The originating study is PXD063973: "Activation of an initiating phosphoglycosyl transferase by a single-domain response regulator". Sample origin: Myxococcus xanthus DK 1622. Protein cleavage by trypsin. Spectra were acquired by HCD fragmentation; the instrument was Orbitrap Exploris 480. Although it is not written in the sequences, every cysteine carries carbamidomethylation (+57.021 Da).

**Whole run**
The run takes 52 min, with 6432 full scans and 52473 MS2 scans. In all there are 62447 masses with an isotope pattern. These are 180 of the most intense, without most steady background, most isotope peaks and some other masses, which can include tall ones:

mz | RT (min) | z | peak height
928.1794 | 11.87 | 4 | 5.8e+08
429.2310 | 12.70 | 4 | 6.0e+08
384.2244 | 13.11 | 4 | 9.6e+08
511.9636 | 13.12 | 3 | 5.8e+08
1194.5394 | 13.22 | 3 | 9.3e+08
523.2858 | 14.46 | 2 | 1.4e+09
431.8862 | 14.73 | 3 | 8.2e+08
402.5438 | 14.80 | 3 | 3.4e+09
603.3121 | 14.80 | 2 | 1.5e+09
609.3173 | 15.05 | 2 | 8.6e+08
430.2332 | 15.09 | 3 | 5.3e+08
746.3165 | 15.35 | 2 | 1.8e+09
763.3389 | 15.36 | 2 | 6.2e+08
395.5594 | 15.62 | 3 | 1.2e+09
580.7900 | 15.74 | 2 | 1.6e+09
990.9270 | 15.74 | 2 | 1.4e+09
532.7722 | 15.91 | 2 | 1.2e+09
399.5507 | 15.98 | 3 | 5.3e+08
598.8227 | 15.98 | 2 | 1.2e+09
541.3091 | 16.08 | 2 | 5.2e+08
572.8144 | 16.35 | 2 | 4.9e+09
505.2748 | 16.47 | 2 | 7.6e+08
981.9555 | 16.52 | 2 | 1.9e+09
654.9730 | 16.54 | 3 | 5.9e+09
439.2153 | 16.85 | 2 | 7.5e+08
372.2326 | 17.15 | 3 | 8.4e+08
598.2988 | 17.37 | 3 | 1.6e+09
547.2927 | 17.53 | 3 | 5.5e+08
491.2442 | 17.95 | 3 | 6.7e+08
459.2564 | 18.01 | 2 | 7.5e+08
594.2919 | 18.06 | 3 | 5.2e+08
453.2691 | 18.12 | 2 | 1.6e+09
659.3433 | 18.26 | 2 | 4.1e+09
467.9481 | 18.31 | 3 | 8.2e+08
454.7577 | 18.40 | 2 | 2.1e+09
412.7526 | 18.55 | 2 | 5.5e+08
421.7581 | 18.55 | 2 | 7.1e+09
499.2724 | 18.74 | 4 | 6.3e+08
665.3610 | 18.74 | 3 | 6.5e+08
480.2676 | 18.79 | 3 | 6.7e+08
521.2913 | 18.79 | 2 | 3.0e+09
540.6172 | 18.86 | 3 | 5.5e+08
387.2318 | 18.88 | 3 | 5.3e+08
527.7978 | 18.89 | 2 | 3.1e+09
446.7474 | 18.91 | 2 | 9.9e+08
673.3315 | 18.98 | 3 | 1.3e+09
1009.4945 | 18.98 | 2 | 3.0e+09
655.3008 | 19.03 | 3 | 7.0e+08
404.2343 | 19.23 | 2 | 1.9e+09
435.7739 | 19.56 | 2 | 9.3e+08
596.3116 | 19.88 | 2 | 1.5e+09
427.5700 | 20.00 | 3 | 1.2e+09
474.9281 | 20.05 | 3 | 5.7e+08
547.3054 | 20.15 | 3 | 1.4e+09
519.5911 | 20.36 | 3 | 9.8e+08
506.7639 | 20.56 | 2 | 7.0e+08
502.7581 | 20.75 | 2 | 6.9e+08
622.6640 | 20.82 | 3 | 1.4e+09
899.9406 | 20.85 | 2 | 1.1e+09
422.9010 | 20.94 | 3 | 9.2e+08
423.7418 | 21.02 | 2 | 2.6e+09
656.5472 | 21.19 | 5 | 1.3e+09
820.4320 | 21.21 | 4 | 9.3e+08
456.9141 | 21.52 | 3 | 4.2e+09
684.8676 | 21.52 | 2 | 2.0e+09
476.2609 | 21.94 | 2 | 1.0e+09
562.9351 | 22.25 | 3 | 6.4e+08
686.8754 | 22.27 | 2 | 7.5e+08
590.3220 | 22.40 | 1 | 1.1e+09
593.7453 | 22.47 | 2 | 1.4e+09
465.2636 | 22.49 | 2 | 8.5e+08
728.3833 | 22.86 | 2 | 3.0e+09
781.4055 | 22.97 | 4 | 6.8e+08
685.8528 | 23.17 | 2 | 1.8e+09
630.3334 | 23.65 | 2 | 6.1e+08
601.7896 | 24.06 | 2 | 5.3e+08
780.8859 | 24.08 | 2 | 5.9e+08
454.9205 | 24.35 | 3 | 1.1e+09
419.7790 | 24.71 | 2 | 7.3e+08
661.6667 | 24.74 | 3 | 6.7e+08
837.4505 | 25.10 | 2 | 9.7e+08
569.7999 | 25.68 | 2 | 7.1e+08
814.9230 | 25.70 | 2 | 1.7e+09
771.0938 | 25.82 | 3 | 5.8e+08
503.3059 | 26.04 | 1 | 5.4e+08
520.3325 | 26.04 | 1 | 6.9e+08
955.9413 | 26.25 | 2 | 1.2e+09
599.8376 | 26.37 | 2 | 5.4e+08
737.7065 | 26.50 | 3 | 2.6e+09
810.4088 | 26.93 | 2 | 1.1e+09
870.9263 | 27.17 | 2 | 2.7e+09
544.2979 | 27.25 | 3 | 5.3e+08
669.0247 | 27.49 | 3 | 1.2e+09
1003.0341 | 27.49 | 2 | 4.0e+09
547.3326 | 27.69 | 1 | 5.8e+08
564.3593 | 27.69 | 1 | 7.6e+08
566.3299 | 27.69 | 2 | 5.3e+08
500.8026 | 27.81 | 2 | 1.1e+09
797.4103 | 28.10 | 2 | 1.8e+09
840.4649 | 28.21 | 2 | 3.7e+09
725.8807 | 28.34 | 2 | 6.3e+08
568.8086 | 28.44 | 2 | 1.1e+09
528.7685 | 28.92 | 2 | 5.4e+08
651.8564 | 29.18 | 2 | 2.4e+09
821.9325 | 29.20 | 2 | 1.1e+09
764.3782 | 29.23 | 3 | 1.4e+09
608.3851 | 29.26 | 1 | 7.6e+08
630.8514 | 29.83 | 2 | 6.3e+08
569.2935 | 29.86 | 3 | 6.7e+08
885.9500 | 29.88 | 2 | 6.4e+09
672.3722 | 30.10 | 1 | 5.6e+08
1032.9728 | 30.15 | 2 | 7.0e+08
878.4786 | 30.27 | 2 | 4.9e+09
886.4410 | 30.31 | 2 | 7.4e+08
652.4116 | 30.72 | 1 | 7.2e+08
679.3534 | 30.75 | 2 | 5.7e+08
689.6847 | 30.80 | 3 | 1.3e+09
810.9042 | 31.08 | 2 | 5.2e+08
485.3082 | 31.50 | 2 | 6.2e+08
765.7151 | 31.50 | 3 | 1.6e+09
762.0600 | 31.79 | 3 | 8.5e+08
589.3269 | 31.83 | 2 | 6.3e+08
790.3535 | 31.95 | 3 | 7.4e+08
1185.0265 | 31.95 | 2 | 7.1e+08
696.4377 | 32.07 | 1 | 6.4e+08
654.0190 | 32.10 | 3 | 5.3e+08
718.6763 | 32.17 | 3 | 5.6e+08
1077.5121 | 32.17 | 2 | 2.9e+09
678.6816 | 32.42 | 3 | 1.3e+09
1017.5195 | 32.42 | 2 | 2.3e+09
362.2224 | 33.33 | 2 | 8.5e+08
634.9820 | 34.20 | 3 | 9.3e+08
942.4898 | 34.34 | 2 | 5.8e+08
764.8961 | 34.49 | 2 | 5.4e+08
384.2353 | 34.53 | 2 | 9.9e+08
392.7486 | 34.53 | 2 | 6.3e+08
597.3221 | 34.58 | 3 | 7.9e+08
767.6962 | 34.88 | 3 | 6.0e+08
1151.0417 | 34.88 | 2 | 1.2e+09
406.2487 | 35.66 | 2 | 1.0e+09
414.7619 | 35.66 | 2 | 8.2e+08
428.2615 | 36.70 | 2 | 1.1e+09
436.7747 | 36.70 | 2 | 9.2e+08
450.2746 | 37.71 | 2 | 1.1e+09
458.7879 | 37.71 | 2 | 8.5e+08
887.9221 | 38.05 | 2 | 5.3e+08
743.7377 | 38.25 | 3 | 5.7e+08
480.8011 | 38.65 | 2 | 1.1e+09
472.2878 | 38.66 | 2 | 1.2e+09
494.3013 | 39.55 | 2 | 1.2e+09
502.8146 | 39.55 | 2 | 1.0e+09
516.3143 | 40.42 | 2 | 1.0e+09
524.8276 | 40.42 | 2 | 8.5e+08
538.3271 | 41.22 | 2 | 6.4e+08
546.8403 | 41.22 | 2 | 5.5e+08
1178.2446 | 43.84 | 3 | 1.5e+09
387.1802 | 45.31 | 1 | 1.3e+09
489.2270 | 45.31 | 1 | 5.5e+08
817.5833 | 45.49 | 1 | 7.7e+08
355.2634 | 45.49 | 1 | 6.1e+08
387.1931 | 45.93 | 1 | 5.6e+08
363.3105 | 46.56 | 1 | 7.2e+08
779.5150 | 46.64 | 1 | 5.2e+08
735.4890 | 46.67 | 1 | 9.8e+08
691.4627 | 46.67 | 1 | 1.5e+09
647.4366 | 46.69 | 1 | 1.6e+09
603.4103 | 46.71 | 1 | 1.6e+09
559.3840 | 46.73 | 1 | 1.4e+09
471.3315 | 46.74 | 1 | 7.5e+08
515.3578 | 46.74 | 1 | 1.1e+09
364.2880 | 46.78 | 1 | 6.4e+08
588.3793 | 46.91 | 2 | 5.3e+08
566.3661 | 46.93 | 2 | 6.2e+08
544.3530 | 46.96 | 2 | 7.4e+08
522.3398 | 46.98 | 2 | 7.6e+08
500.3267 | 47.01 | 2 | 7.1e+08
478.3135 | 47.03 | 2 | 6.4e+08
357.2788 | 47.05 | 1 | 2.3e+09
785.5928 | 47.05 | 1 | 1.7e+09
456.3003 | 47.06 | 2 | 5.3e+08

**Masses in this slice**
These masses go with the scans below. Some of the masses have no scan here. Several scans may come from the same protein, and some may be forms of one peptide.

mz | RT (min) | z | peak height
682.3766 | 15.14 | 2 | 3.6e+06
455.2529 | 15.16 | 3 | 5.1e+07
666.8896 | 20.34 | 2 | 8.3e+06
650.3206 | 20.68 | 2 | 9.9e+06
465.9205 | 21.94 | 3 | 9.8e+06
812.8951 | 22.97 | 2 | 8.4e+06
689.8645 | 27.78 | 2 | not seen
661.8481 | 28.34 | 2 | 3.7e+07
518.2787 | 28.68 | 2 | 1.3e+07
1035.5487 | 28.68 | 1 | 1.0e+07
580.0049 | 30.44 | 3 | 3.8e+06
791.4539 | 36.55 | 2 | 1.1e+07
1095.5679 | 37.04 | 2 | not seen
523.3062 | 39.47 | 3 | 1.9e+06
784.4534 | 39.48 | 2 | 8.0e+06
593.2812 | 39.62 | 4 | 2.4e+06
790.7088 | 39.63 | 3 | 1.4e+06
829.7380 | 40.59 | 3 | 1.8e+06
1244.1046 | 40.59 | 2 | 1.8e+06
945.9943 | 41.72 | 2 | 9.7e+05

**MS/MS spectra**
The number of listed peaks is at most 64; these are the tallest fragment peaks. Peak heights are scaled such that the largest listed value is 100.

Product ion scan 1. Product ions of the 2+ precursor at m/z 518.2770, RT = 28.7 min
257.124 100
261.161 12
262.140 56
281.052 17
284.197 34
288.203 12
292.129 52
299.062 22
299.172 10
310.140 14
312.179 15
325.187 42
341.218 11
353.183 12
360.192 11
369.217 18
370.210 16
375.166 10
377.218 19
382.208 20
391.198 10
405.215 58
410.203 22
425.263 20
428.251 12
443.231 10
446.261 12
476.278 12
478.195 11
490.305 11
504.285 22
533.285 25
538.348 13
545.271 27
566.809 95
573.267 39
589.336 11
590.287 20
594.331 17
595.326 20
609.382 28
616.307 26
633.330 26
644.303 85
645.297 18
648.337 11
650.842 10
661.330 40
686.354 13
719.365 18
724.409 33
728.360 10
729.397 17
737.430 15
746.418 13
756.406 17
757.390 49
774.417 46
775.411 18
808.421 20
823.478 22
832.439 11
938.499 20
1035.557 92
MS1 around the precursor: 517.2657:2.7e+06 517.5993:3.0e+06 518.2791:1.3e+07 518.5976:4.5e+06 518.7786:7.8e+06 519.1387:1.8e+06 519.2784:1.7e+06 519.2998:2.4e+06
Peak labels: b3 at 257.124, y3 at 262.140, int ALV at 284.197, int GYA at 292.129, int NAL at 299.172, int ALVG at 341.218, b4-NH3 at 353.183, b4 at 370.210, int ALGY at 405.215, b5-NH3 at 410.203, y5-H2O at 428.251, y5 at 446.261, b6-NH3 at 573.267, b6 at 590.287, b7-NH3 at 644.303, y7-H2O at 648.337, b7 at 661.330, a8 at 746.418, b8-H2O at 756.406, b8-NH3 at 757.390, b8 at 774.417
Sequence: ANALGYALVGS [firm, 99%]
From: MotA/TolQ/ExbB proton channel family protein (MXAN_6483, Q1CYB8)

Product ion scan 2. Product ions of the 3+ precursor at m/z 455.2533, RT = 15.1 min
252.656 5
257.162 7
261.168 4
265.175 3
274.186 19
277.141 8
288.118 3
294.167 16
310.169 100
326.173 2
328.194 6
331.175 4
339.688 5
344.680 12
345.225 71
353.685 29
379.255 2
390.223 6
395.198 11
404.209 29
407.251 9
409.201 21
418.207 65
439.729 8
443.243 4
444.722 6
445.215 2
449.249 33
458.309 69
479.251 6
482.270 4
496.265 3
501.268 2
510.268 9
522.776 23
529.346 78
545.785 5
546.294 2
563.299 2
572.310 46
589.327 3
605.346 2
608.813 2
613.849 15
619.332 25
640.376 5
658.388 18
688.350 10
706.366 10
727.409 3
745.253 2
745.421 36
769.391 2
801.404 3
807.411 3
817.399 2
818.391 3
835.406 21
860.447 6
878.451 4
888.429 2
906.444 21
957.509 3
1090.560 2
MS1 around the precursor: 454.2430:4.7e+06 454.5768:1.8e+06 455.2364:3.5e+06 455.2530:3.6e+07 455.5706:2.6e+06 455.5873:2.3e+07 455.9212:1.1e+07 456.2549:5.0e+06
Peak labels: b4++ at 252.656, y2-NH3 at 257.162, y5++ at 265.175, y2 at 274.186, b2-NH3 at 277.141, int SEA at 288.118, b2 at 294.167, b5++ at 310.169, int LPD at 326.173, y3-NH3 at 328.194, b6-H2O++ at 344.680, y3 at 345.225, b6++ at 353.685, a3 at 379.255, b3-NH3 at 390.223, b3 at 407.251, b7-H2O++ at 409.201, b7++ at 418.207, b8-H2O++ at 444.722, b8-NH3++ at 445.215, p-H2O+++ at 449.249, y4 at 458.309, y9++ at 479.251, int RLPD at 482.270, b9++ at 510.268, y5 at 529.346, b10++ at 545.785, y11++ at 613.849, b5 at 619.332, y6-H2O at 640.376, y6 at 658.388, b6-H2O at 688.350, b6 at 706.366, y7-H2O at 727.409, y7 at 745.421, a7 at 807.411, b7-H2O at 817.399, b7 at 835.406, y8 at 860.447, a8 at 878.451, b8-H2O at 888.429, b8 at 906.444, y9 at 957.509, b10 at 1090.560
Sequence: HRLPDSEALAVR [firm, 99%]
From: MotA/TolQ/ExbB proton channel family protein (MXAN_6483, Q1CYB8)

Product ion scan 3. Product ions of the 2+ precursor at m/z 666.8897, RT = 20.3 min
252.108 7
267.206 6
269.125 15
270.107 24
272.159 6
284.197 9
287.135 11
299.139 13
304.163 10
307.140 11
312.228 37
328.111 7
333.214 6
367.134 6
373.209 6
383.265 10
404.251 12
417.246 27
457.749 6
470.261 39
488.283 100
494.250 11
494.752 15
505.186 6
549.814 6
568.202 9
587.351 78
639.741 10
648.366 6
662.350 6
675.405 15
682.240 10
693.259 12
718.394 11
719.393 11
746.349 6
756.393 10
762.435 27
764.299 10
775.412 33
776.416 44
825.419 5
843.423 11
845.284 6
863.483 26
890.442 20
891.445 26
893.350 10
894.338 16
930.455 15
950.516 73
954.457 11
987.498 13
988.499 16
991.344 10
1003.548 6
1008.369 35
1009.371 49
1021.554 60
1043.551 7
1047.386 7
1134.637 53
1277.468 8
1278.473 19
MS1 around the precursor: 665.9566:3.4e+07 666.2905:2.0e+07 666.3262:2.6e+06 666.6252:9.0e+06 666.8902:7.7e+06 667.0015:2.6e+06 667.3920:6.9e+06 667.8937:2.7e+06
Peak labels: int LAS at 272.159, int VLA at 284.197, b3 at 312.228, y3 at 333.214, y8-NH3++ at 373.209, b4 at 383.265, y4 at 404.251, y7 at 675.405, y8 at 762.435, y9 at 863.483, y10 at 950.516, y11-H2O at 1003.548, y11 at 1021.554, y12 at 1134.637
Sequence: VVLASTSGTIAVSK [firm, 99%]
From: NAD dependent epimerase/dehydratase family protein (MXAN_1527, Q1DC44)
Further peaks fit a co-eluting peptide: YYNHDAEDPDGMVALER (3+, m/z 665.62): y2 at 304.163, y3 at 417.246, y4 at 488.283, y5 at 587.351, b5 at 693.259, y6 at 718.394, b6 at 764.299, y7 at 775.412, y8 at 890.442, y9 at 987.498, b8 at 1008.369, b11 at 1277.468

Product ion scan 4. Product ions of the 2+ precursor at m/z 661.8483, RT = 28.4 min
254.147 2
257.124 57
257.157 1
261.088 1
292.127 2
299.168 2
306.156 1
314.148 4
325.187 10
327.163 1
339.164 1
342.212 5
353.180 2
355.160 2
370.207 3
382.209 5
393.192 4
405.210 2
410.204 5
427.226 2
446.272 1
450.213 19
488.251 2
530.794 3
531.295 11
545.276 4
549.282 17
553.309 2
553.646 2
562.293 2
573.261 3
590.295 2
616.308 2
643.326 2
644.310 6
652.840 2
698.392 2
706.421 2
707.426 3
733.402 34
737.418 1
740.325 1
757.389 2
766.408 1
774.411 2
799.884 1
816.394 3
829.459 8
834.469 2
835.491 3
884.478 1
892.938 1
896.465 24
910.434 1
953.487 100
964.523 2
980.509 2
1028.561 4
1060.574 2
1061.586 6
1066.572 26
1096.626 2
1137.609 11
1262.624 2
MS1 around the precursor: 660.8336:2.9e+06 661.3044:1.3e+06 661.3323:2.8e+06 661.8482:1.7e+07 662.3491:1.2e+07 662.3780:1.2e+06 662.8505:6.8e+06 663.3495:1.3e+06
Against scan 1, the neutral mass is about 287.14 Da heavier. Recurring here: scan 1's b3, b4, b6 and b8. Shifted by that mass: scan 1's y3 to 549.282 (y5 here), y5 to 733.402 (y7 here).
Peak labels: b3 at 257.124, int GYA at 292.127, y2 at 306.156, a4 at 342.212, b4-NH3 at 353.180, b4 at 370.207, y3 at 393.192, b5-NH3 at 410.204, b5 at 427.226, y4 at 450.213, y5 at 549.282, b6-NH3 at 573.261, b6 at 590.295, b7-H2O at 643.326, b7-NH3 at 644.310, p-H2O++ at 652.840, y7 at 733.402, b8-NH3 at 757.389, b8 at 774.411, y8 at 896.465, y9 at 953.487, y10 at 1066.572, y11 at 1137.609
Sequence: ANALGYALVGSMR [firm, 98%]
From: MotA/TolQ/ExbB proton channel family protein (MXAN_6483, Q1CYB8)

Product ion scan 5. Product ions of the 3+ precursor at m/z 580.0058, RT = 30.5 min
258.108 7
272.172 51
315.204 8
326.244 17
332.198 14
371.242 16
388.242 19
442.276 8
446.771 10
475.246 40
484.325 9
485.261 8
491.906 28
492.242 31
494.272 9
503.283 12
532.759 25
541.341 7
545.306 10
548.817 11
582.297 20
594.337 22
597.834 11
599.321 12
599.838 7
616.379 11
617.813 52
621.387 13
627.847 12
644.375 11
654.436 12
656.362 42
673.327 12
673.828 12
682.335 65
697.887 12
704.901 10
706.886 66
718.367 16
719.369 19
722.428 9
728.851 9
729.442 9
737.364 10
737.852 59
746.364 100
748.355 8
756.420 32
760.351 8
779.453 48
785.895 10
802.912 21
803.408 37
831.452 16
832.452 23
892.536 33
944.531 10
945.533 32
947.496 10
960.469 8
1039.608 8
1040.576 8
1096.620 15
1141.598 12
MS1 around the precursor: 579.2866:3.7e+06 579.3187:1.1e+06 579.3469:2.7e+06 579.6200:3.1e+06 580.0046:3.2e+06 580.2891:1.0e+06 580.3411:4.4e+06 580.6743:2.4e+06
Peak labels: y2 at 272.172, b3 at 326.244, y3 at 371.242, y8++ at 446.771, y4 at 484.325, y10++ at 548.817, y5 at 621.387, b13++ at 627.847, y13++ at 656.362, y14-H2O++ at 697.887, y14++ at 706.886, y6 at 722.428, y15++ at 756.420, y7 at 779.453, y8 at 892.536, y9 at 1039.608, y10 at 1096.620
Sequence: LLVTGGTGFLGTHLVPR [firm, 99%]
From: NAD dependent epimerase/dehydratase family protein (MXAN_1527, Q1DC44)

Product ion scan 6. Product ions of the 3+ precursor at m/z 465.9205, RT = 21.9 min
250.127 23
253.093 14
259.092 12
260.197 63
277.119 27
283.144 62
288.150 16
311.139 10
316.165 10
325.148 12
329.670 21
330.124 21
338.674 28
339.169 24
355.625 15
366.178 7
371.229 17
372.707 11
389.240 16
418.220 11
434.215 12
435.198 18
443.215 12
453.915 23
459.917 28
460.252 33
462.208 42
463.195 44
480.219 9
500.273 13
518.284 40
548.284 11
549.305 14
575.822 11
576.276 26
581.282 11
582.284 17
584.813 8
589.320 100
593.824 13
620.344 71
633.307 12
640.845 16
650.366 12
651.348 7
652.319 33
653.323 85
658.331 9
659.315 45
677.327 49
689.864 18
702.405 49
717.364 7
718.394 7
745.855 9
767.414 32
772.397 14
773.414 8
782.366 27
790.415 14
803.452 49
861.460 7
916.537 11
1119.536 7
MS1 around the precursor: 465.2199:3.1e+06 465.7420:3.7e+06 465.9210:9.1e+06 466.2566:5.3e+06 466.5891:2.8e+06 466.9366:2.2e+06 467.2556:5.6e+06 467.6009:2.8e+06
Peak labels: int DH at 253.093, int EE at 259.092, y2 at 260.197, b5-H2O++ at 288.150, b3-H2O at 325.148, b6-H2O++ at 338.674, b6-NH3++ at 339.169, int DHL at 366.178, y3-H2O at 371.229, y3 at 389.240, int LAEE at 443.215, p-H2O+++ at 459.917, p-H2O+++ iso1 at 460.252, b4-H2O at 462.208, b4-NH3 at 463.195, b4 at 480.219, y4-H2O at 500.273, y4 at 518.284, b5-NH3 at 576.276, y10++ at 584.813, y5 at 589.320, b6-NH3 at 677.327, y6 at 702.405, b7-NH3 at 790.415, y7 at 803.452, y8 at 916.537, b10-NH3 at 1119.536
Sequence: QVDHLTLAEELK [firm, 99%]
From: Replicative DNA helicase (dnaB, Q1D285)

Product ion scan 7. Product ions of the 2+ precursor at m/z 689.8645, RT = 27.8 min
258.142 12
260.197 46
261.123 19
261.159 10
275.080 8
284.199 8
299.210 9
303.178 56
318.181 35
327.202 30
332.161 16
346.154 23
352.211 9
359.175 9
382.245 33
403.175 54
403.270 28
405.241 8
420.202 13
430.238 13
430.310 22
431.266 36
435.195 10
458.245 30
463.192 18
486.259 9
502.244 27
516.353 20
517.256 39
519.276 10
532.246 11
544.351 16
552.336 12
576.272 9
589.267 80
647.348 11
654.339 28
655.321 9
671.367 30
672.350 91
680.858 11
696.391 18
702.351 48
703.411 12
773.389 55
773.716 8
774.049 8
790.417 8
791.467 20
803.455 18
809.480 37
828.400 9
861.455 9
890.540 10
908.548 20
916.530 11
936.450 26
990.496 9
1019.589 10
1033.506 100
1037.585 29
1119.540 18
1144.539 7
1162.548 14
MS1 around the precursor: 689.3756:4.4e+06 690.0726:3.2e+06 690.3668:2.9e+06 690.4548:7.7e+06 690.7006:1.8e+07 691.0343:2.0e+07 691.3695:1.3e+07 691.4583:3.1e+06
Against scan 6, this peptide measures about 17.03 Da lighter. Shared peaks include scan 6's y2, y7 and y8. Shifted by that mass: that scan's b4 to 463.192.
Peak labels: y2 at 260.197, b4 at 463.192, b5 at 576.272, p-H2O++ at 680.858, b7-NH3 at 773.389, b7 at 790.417, y7 at 803.455, b8 at 861.455, y8 at 916.530, b9 at 990.496, b10 at 1119.540
Sequence: [Gln->pyro-Glu]-QVDHLTLAEELK [good, 90%]
From: Replicative DNA helicase (dnaB, Q1D285)
Further peaks fit a co-eluting peptide: EKVEPLLVEPYALGNDQR (3+, m/z 690.70): y2 at 303.178, b4 at 486.259, y4 at 532.246, b6 at 696.391, b7 at 809.480, b8 at 908.548, y9 at 1033.506, y10 at 1162.548

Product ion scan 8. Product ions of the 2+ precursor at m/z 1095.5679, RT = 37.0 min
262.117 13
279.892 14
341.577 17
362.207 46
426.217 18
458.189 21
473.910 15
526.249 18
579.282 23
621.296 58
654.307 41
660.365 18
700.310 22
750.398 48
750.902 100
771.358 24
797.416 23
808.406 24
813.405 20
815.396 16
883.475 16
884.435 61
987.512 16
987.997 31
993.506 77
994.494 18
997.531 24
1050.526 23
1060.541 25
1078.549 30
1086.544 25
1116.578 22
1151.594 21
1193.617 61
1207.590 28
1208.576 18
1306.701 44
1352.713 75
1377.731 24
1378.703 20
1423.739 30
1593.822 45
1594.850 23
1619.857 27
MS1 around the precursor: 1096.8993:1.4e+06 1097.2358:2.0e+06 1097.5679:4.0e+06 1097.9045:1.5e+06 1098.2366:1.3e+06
Peak labels: b5 at 458.189, b7 at 700.310, b8 at 813.405, b9 at 884.435, y9 at 993.506, b10 at 997.531, p-H2O++ at 1086.544, y11 at 1193.617, y12 at 1306.701, y13 at 1377.731, y15 at 1619.857
Sequence: EDAAAIELALVTPDVATAYTR [good, 90%]
From: Glyoxylase family protein (MXAN_0386, Q1DFB5)

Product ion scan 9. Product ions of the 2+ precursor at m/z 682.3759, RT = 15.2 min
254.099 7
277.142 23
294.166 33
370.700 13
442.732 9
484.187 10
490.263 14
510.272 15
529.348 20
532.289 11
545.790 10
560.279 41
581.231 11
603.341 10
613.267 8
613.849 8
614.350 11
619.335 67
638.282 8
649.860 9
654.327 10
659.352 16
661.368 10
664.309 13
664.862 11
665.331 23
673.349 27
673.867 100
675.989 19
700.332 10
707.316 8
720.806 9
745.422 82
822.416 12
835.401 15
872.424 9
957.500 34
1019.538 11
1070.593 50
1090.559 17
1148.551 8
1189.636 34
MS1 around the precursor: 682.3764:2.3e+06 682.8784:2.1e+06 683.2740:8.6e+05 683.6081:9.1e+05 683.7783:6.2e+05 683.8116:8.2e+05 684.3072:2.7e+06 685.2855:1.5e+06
The same neutral mass as scan 2, at another charge and at about the same time. The peaks in common include scan 2's b7, b9++, b10, b10++, y5, y7, y9 and y11++.
Peak labels: b2-NH3 at 277.142, b2 at 294.166, b9++ at 510.272, y5 at 529.348, b10++ at 545.790, y11++ at 613.849, y11++ iso1 at 614.350, b5 at 619.335, p-NH3++ at 673.867, y7 at 745.422, b7 at 835.401, y9 at 957.500, b9 at 1019.538, y10 at 1070.593, b10 at 1090.559, b11 at 1189.636
Sequence: HRLPDSEALAVR [firm, 99%]
From: MotA/TolQ/ExbB proton channel family protein (MXAN_6483, Q1CYB8)

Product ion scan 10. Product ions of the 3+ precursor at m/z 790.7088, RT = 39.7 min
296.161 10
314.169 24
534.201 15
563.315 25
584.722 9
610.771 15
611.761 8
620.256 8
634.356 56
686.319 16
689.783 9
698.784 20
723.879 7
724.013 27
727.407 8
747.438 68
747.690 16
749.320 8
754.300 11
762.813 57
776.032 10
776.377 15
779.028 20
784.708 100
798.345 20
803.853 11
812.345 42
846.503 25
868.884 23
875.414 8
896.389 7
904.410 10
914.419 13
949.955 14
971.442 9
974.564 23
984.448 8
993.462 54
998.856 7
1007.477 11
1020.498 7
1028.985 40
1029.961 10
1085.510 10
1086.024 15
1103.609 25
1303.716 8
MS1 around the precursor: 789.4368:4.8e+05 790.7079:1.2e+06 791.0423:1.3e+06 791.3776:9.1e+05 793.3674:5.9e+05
Peak labels: b3-H2O at 296.161, b3 at 314.169, y5 at 563.315, y6 at 634.356, y20+++ at 686.319, y21+++ at 724.013, y7 at 747.438, y22+++ at 747.690, p-H2O+++ at 784.708, y8 at 846.503, b10 at 914.419, y18++ at 949.955, y9 at 974.564, y19-H2O++ at 984.448, y19++ at 993.462, y20++ at 1028.985, y21++ at 1085.510, y10 at 1103.609, y12 at 1303.716
Sequence: EALASADQGADTVEQVIASTLSR and a calcium ion in place of two protons (+37.947 Da), position not fixed by the fragments [good, 90%]
From: MotA/TolQ/ExbB proton channel family protein (MXAN_6483, Q1CYB8)

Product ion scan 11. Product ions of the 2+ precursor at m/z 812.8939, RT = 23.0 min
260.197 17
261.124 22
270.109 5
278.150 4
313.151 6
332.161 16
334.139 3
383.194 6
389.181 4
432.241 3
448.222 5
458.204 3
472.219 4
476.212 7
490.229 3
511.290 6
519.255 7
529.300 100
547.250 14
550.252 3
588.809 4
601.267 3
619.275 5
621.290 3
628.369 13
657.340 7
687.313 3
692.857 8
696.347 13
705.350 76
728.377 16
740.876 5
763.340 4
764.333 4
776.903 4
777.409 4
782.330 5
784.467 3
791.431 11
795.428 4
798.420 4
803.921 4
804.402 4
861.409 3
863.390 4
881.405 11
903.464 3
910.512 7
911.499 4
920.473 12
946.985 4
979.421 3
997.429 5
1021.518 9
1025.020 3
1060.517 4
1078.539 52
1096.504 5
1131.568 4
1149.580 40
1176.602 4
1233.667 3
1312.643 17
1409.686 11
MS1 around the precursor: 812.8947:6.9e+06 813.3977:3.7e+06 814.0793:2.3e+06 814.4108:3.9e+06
Peak labels: y2 at 260.197, int PY at 261.124, int PGD at 270.109, b4 at 313.151, int APY at 332.161, int PGDL at 383.194, int GAPY at 389.181, y4 at 432.241, a5 at 448.222, b5-H2O at 458.204, b5 at 476.212, int PYAGT at 490.229, y5-H2O at 511.290, a6 at 519.255, y5 at 529.300, b6 at 547.250, int PYAGTE at 619.275, y6 at 628.369, b8-H2O at 687.313, y13-H2O++ at 696.347, y13++ at 705.350, y14++ at 740.876, y7 at 791.431, y8 at 920.473, b10-H2O at 979.421, b10 at 997.429, y9 at 1021.518, y10-H2O at 1060.517, y10 at 1078.539, b11 at 1096.504, y11-H2O at 1131.568, y11 at 1149.580, y12 at 1312.643, y13 at 1409.686
Sequence: SGAPYAGTEYVPGDLK [firm, 99%]
From: NAD dependent epimerase/dehydratase family protein (MXAN_1527, Q1DC44)

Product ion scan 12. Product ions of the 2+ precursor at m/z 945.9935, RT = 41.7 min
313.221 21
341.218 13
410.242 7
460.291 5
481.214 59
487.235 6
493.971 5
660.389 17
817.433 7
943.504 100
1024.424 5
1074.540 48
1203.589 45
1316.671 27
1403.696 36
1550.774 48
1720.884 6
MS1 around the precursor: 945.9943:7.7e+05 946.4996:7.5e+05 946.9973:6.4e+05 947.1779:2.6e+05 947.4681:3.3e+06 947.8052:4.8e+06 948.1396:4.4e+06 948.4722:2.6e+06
Peak labels: b4 at 341.218, y5 at 660.389, b8 at 817.433, y8 at 943.504, y9 at 1074.540, y10 at 1203.589, y11 at 1316.671, y12 at 1403.696, y13 at 1550.774, y15 at 1720.884
Sequence: AVGIFSLEMPADQLLMR [firm, 99%]
From: Replicative DNA helicase (dnaB, Q1D285)

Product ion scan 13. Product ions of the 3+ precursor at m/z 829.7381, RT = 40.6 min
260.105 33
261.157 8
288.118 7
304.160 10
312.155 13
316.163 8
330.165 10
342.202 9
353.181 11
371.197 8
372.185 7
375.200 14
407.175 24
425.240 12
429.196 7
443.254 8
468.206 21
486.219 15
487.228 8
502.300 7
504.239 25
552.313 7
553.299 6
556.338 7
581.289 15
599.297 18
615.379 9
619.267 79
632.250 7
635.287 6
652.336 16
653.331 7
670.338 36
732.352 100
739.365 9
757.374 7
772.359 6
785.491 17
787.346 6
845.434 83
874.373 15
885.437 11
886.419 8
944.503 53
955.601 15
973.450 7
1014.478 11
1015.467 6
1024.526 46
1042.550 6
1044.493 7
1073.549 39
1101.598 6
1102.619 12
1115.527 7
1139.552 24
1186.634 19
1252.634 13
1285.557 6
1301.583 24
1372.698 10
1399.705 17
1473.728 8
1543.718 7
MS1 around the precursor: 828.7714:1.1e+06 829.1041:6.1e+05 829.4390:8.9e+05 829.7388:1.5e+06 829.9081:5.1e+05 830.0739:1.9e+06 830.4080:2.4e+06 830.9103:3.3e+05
Peak labels: int ETG at 288.118, y2 at 304.160, int LEV at 342.202, b3-H2O at 353.181, b3 at 371.197, y3 at 375.200, int GELE at 429.196, b4-H2O at 468.206, b4 at 486.219, y4 at 504.239, b5-H2O at 581.289, b5 at 599.297, y5 at 619.267, b6-H2O at 652.336, b6 at 670.338, y6 at 732.352, b7-H2O at 739.365, b7 at 757.374, y7 at 845.434, b8 at 885.437, y8 at 944.503, b9 at 1014.478, y9 at 1073.549, b10 at 1115.527, y10 at 1186.634, b12 at 1301.583, y12 at 1372.698, y13 at 1473.728, b14 at 1543.718
Sequence: EIQDLASQETGELEVLLDEAER [firm, 99%]
From: Replicative DNA helicase (dnaB, Q1D285)
Further peaks fit a co-eluting peptide: VCFIDPFQGFVMAK (2+, m/z 829.91): b2 at 260.105, b3 at 407.175, b5 at 635.287, y9 at 1024.526, y10 at 1139.552, y11 at 1252.634, y12 at 1399.705

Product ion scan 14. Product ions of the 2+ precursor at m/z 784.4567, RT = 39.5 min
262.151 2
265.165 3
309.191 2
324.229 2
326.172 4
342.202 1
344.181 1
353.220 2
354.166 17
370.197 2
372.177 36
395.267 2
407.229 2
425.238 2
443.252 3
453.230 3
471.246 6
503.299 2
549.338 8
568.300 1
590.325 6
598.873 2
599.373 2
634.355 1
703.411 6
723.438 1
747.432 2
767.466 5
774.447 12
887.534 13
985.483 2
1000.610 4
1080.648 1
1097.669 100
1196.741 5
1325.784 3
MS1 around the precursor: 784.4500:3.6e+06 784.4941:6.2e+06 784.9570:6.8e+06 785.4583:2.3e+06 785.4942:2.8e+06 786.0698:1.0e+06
Peak labels: y2 at 262.151, int PII at 324.229, int EVP at 326.172, int LEV at 342.202, a3 at 344.181, b3-H2O at 354.166, b3 at 372.177, int PIIA at 395.267, a4 at 443.252, b4-H2O at 453.230, b4 at 471.246, y4 at 503.299, y10++ at 549.338, b5 at 568.300, y5 at 590.325, y11++ at 598.873, y11++ iso1 at 599.373, y6 at 703.411, y7 at 774.447, y8 at 887.534, y9 at 1000.610, y10-NH3 at 1080.648, y10 at 1097.669, y11 at 1196.741, y12 at 1325.784
Sequence: ELEVPIIALSQLSR [firm, 99%]
From: Replicative DNA helicase (dnaB, Q1D285)

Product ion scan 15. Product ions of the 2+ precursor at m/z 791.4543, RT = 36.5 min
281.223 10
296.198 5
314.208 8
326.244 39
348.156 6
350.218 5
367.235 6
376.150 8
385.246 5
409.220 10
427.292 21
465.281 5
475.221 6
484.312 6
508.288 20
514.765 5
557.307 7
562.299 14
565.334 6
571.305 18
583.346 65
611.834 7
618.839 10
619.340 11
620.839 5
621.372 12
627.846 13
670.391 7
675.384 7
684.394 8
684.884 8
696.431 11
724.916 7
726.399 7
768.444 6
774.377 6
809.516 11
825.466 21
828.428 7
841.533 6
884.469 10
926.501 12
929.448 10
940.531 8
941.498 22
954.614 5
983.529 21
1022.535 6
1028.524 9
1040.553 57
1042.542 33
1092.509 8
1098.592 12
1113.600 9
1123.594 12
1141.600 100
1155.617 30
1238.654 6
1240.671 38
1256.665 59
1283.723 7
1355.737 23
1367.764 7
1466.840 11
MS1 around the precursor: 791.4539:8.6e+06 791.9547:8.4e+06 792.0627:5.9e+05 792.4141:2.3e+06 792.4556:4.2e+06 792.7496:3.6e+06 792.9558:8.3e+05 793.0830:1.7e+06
Against scan 5, this peptide measures about 156.10 Da lighter. The peaks in common include that scan's b3 and b13++. Moved by the same mass: that scan's y5 to 465.281 (y4 here), y10 to 940.531 (y9 here).
Peak labels: int LVT-H2O at 296.198, int LVT at 314.208, b3 at 326.244, int HLV at 350.218, int LGTH at 409.220, b4 at 427.292, y4 at 465.281, b5 at 484.312, b13-H2O++ at 618.839, b13-H2O++ iso1 at 619.340, b13++ at 627.846, b14-H2O++ at 675.384, b14++ at 684.394, b15-H2O++ at 724.916, y9 at 940.531, y11 at 1098.592, y12 at 1155.617, y13-H2O at 1238.654, y13 at 1256.665, y14 at 1355.737, b14 at 1367.764, b15 at 1466.840
Sequence: LLVTGGTGFLGTHLVP [firm, 99%]
From: NAD dependent epimerase/dehydratase family protein (MXAN_1527, Q1DC44)

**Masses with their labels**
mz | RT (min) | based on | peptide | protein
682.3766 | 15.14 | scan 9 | HRLPDSEALAVR | MotA/TolQ/ExbB proton channel family protein (Q1CYB8)
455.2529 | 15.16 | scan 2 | HRLPDSEALAVR | MotA/TolQ/ExbB proton channel family protein (Q1CYB8)
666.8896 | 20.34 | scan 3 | VVLASTSGTIAVSK | NAD dependent epimerase/dehydratase family protein (Q1DC44)
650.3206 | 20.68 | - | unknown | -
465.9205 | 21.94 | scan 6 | QVDHLTLAEELK | dnaB
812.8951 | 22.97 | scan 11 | SGAPYAGTEYVPGDLK | NAD dependent epimerase/dehydratase family protein (Q1DC44)
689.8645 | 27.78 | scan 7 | [Gln->pyro-Glu]-QVDHLTLAEELK | dnaB
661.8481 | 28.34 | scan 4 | ANALGYALVGSMR | MotA/TolQ/ExbB proton channel family protein (Q1CYB8)
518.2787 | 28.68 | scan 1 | ANALGYALVGS | MotA/TolQ/ExbB proton channel family protein (Q1CYB8)
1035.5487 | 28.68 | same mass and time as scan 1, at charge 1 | ANALGYALVGS | MotA/TolQ/ExbB proton channel family protein (Q1CYB8)
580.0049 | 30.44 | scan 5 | LLVTGGTGFLGTHLVPR | NAD dependent epimerase/dehydratase family protein (Q1DC44)
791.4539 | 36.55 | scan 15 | LLVTGGTGFLGTHLVP | NAD dependent epimerase/dehydratase family protein (Q1DC44)
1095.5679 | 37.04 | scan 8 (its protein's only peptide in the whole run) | EDAAAIELALVTPDVATAYTR | Glyoxylase family protein (Q1DFB5) (rests on one peptide)
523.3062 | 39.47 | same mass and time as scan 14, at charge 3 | ELEVPIIALSQLSR | dnaB
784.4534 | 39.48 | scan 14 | ELEVPIIALSQLSR | dnaB
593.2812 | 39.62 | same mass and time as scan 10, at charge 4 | EALASADQGADTVEQVIASTLSR + a calcium ion in place of two protons (+37.947 Da) (site open) | MotA/TolQ/ExbB proton channel family protein (Q1CYB8)
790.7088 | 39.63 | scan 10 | EALASADQGADTVEQVIASTLSR, carrying a calcium ion in place of two protons (+37.947 Da) at an undetermined site | MotA/TolQ/ExbB proton channel family protein (Q1CYB8)
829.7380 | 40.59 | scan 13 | EIQDLASQETGELEVLLDEAER | dnaB
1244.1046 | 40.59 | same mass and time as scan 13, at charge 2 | EIQDLASQETGELEVLLDEAER | dnaB
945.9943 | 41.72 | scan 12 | AVGIFSLEMPADQLLMR | dnaB

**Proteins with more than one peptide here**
- Scans 1, 2, 4, 9 and 10: 4 peptides of MotA/TolQ/ExbB proton channel family protein (MXAN_6483, Q1CYB8). These scans cover residues 58-69, 95-117 and 210-222 of its 240 residues.
- Scans 3, 5, 11 and 15: 4 peptides of NAD dependent epimerase/dehydratase family protein (MXAN_1527, Q1DC44). These scans cover residues 3-19, 36-51 and 106-119 of its 342 residues.
- Scans 6, 7, 12, 13 and 14: 4 peptides of Replicative DNA helicase (dnaB, Q1D285). These scans cover residues 67-78, 127-148, 237-253 and 355-368 of its 456 residues.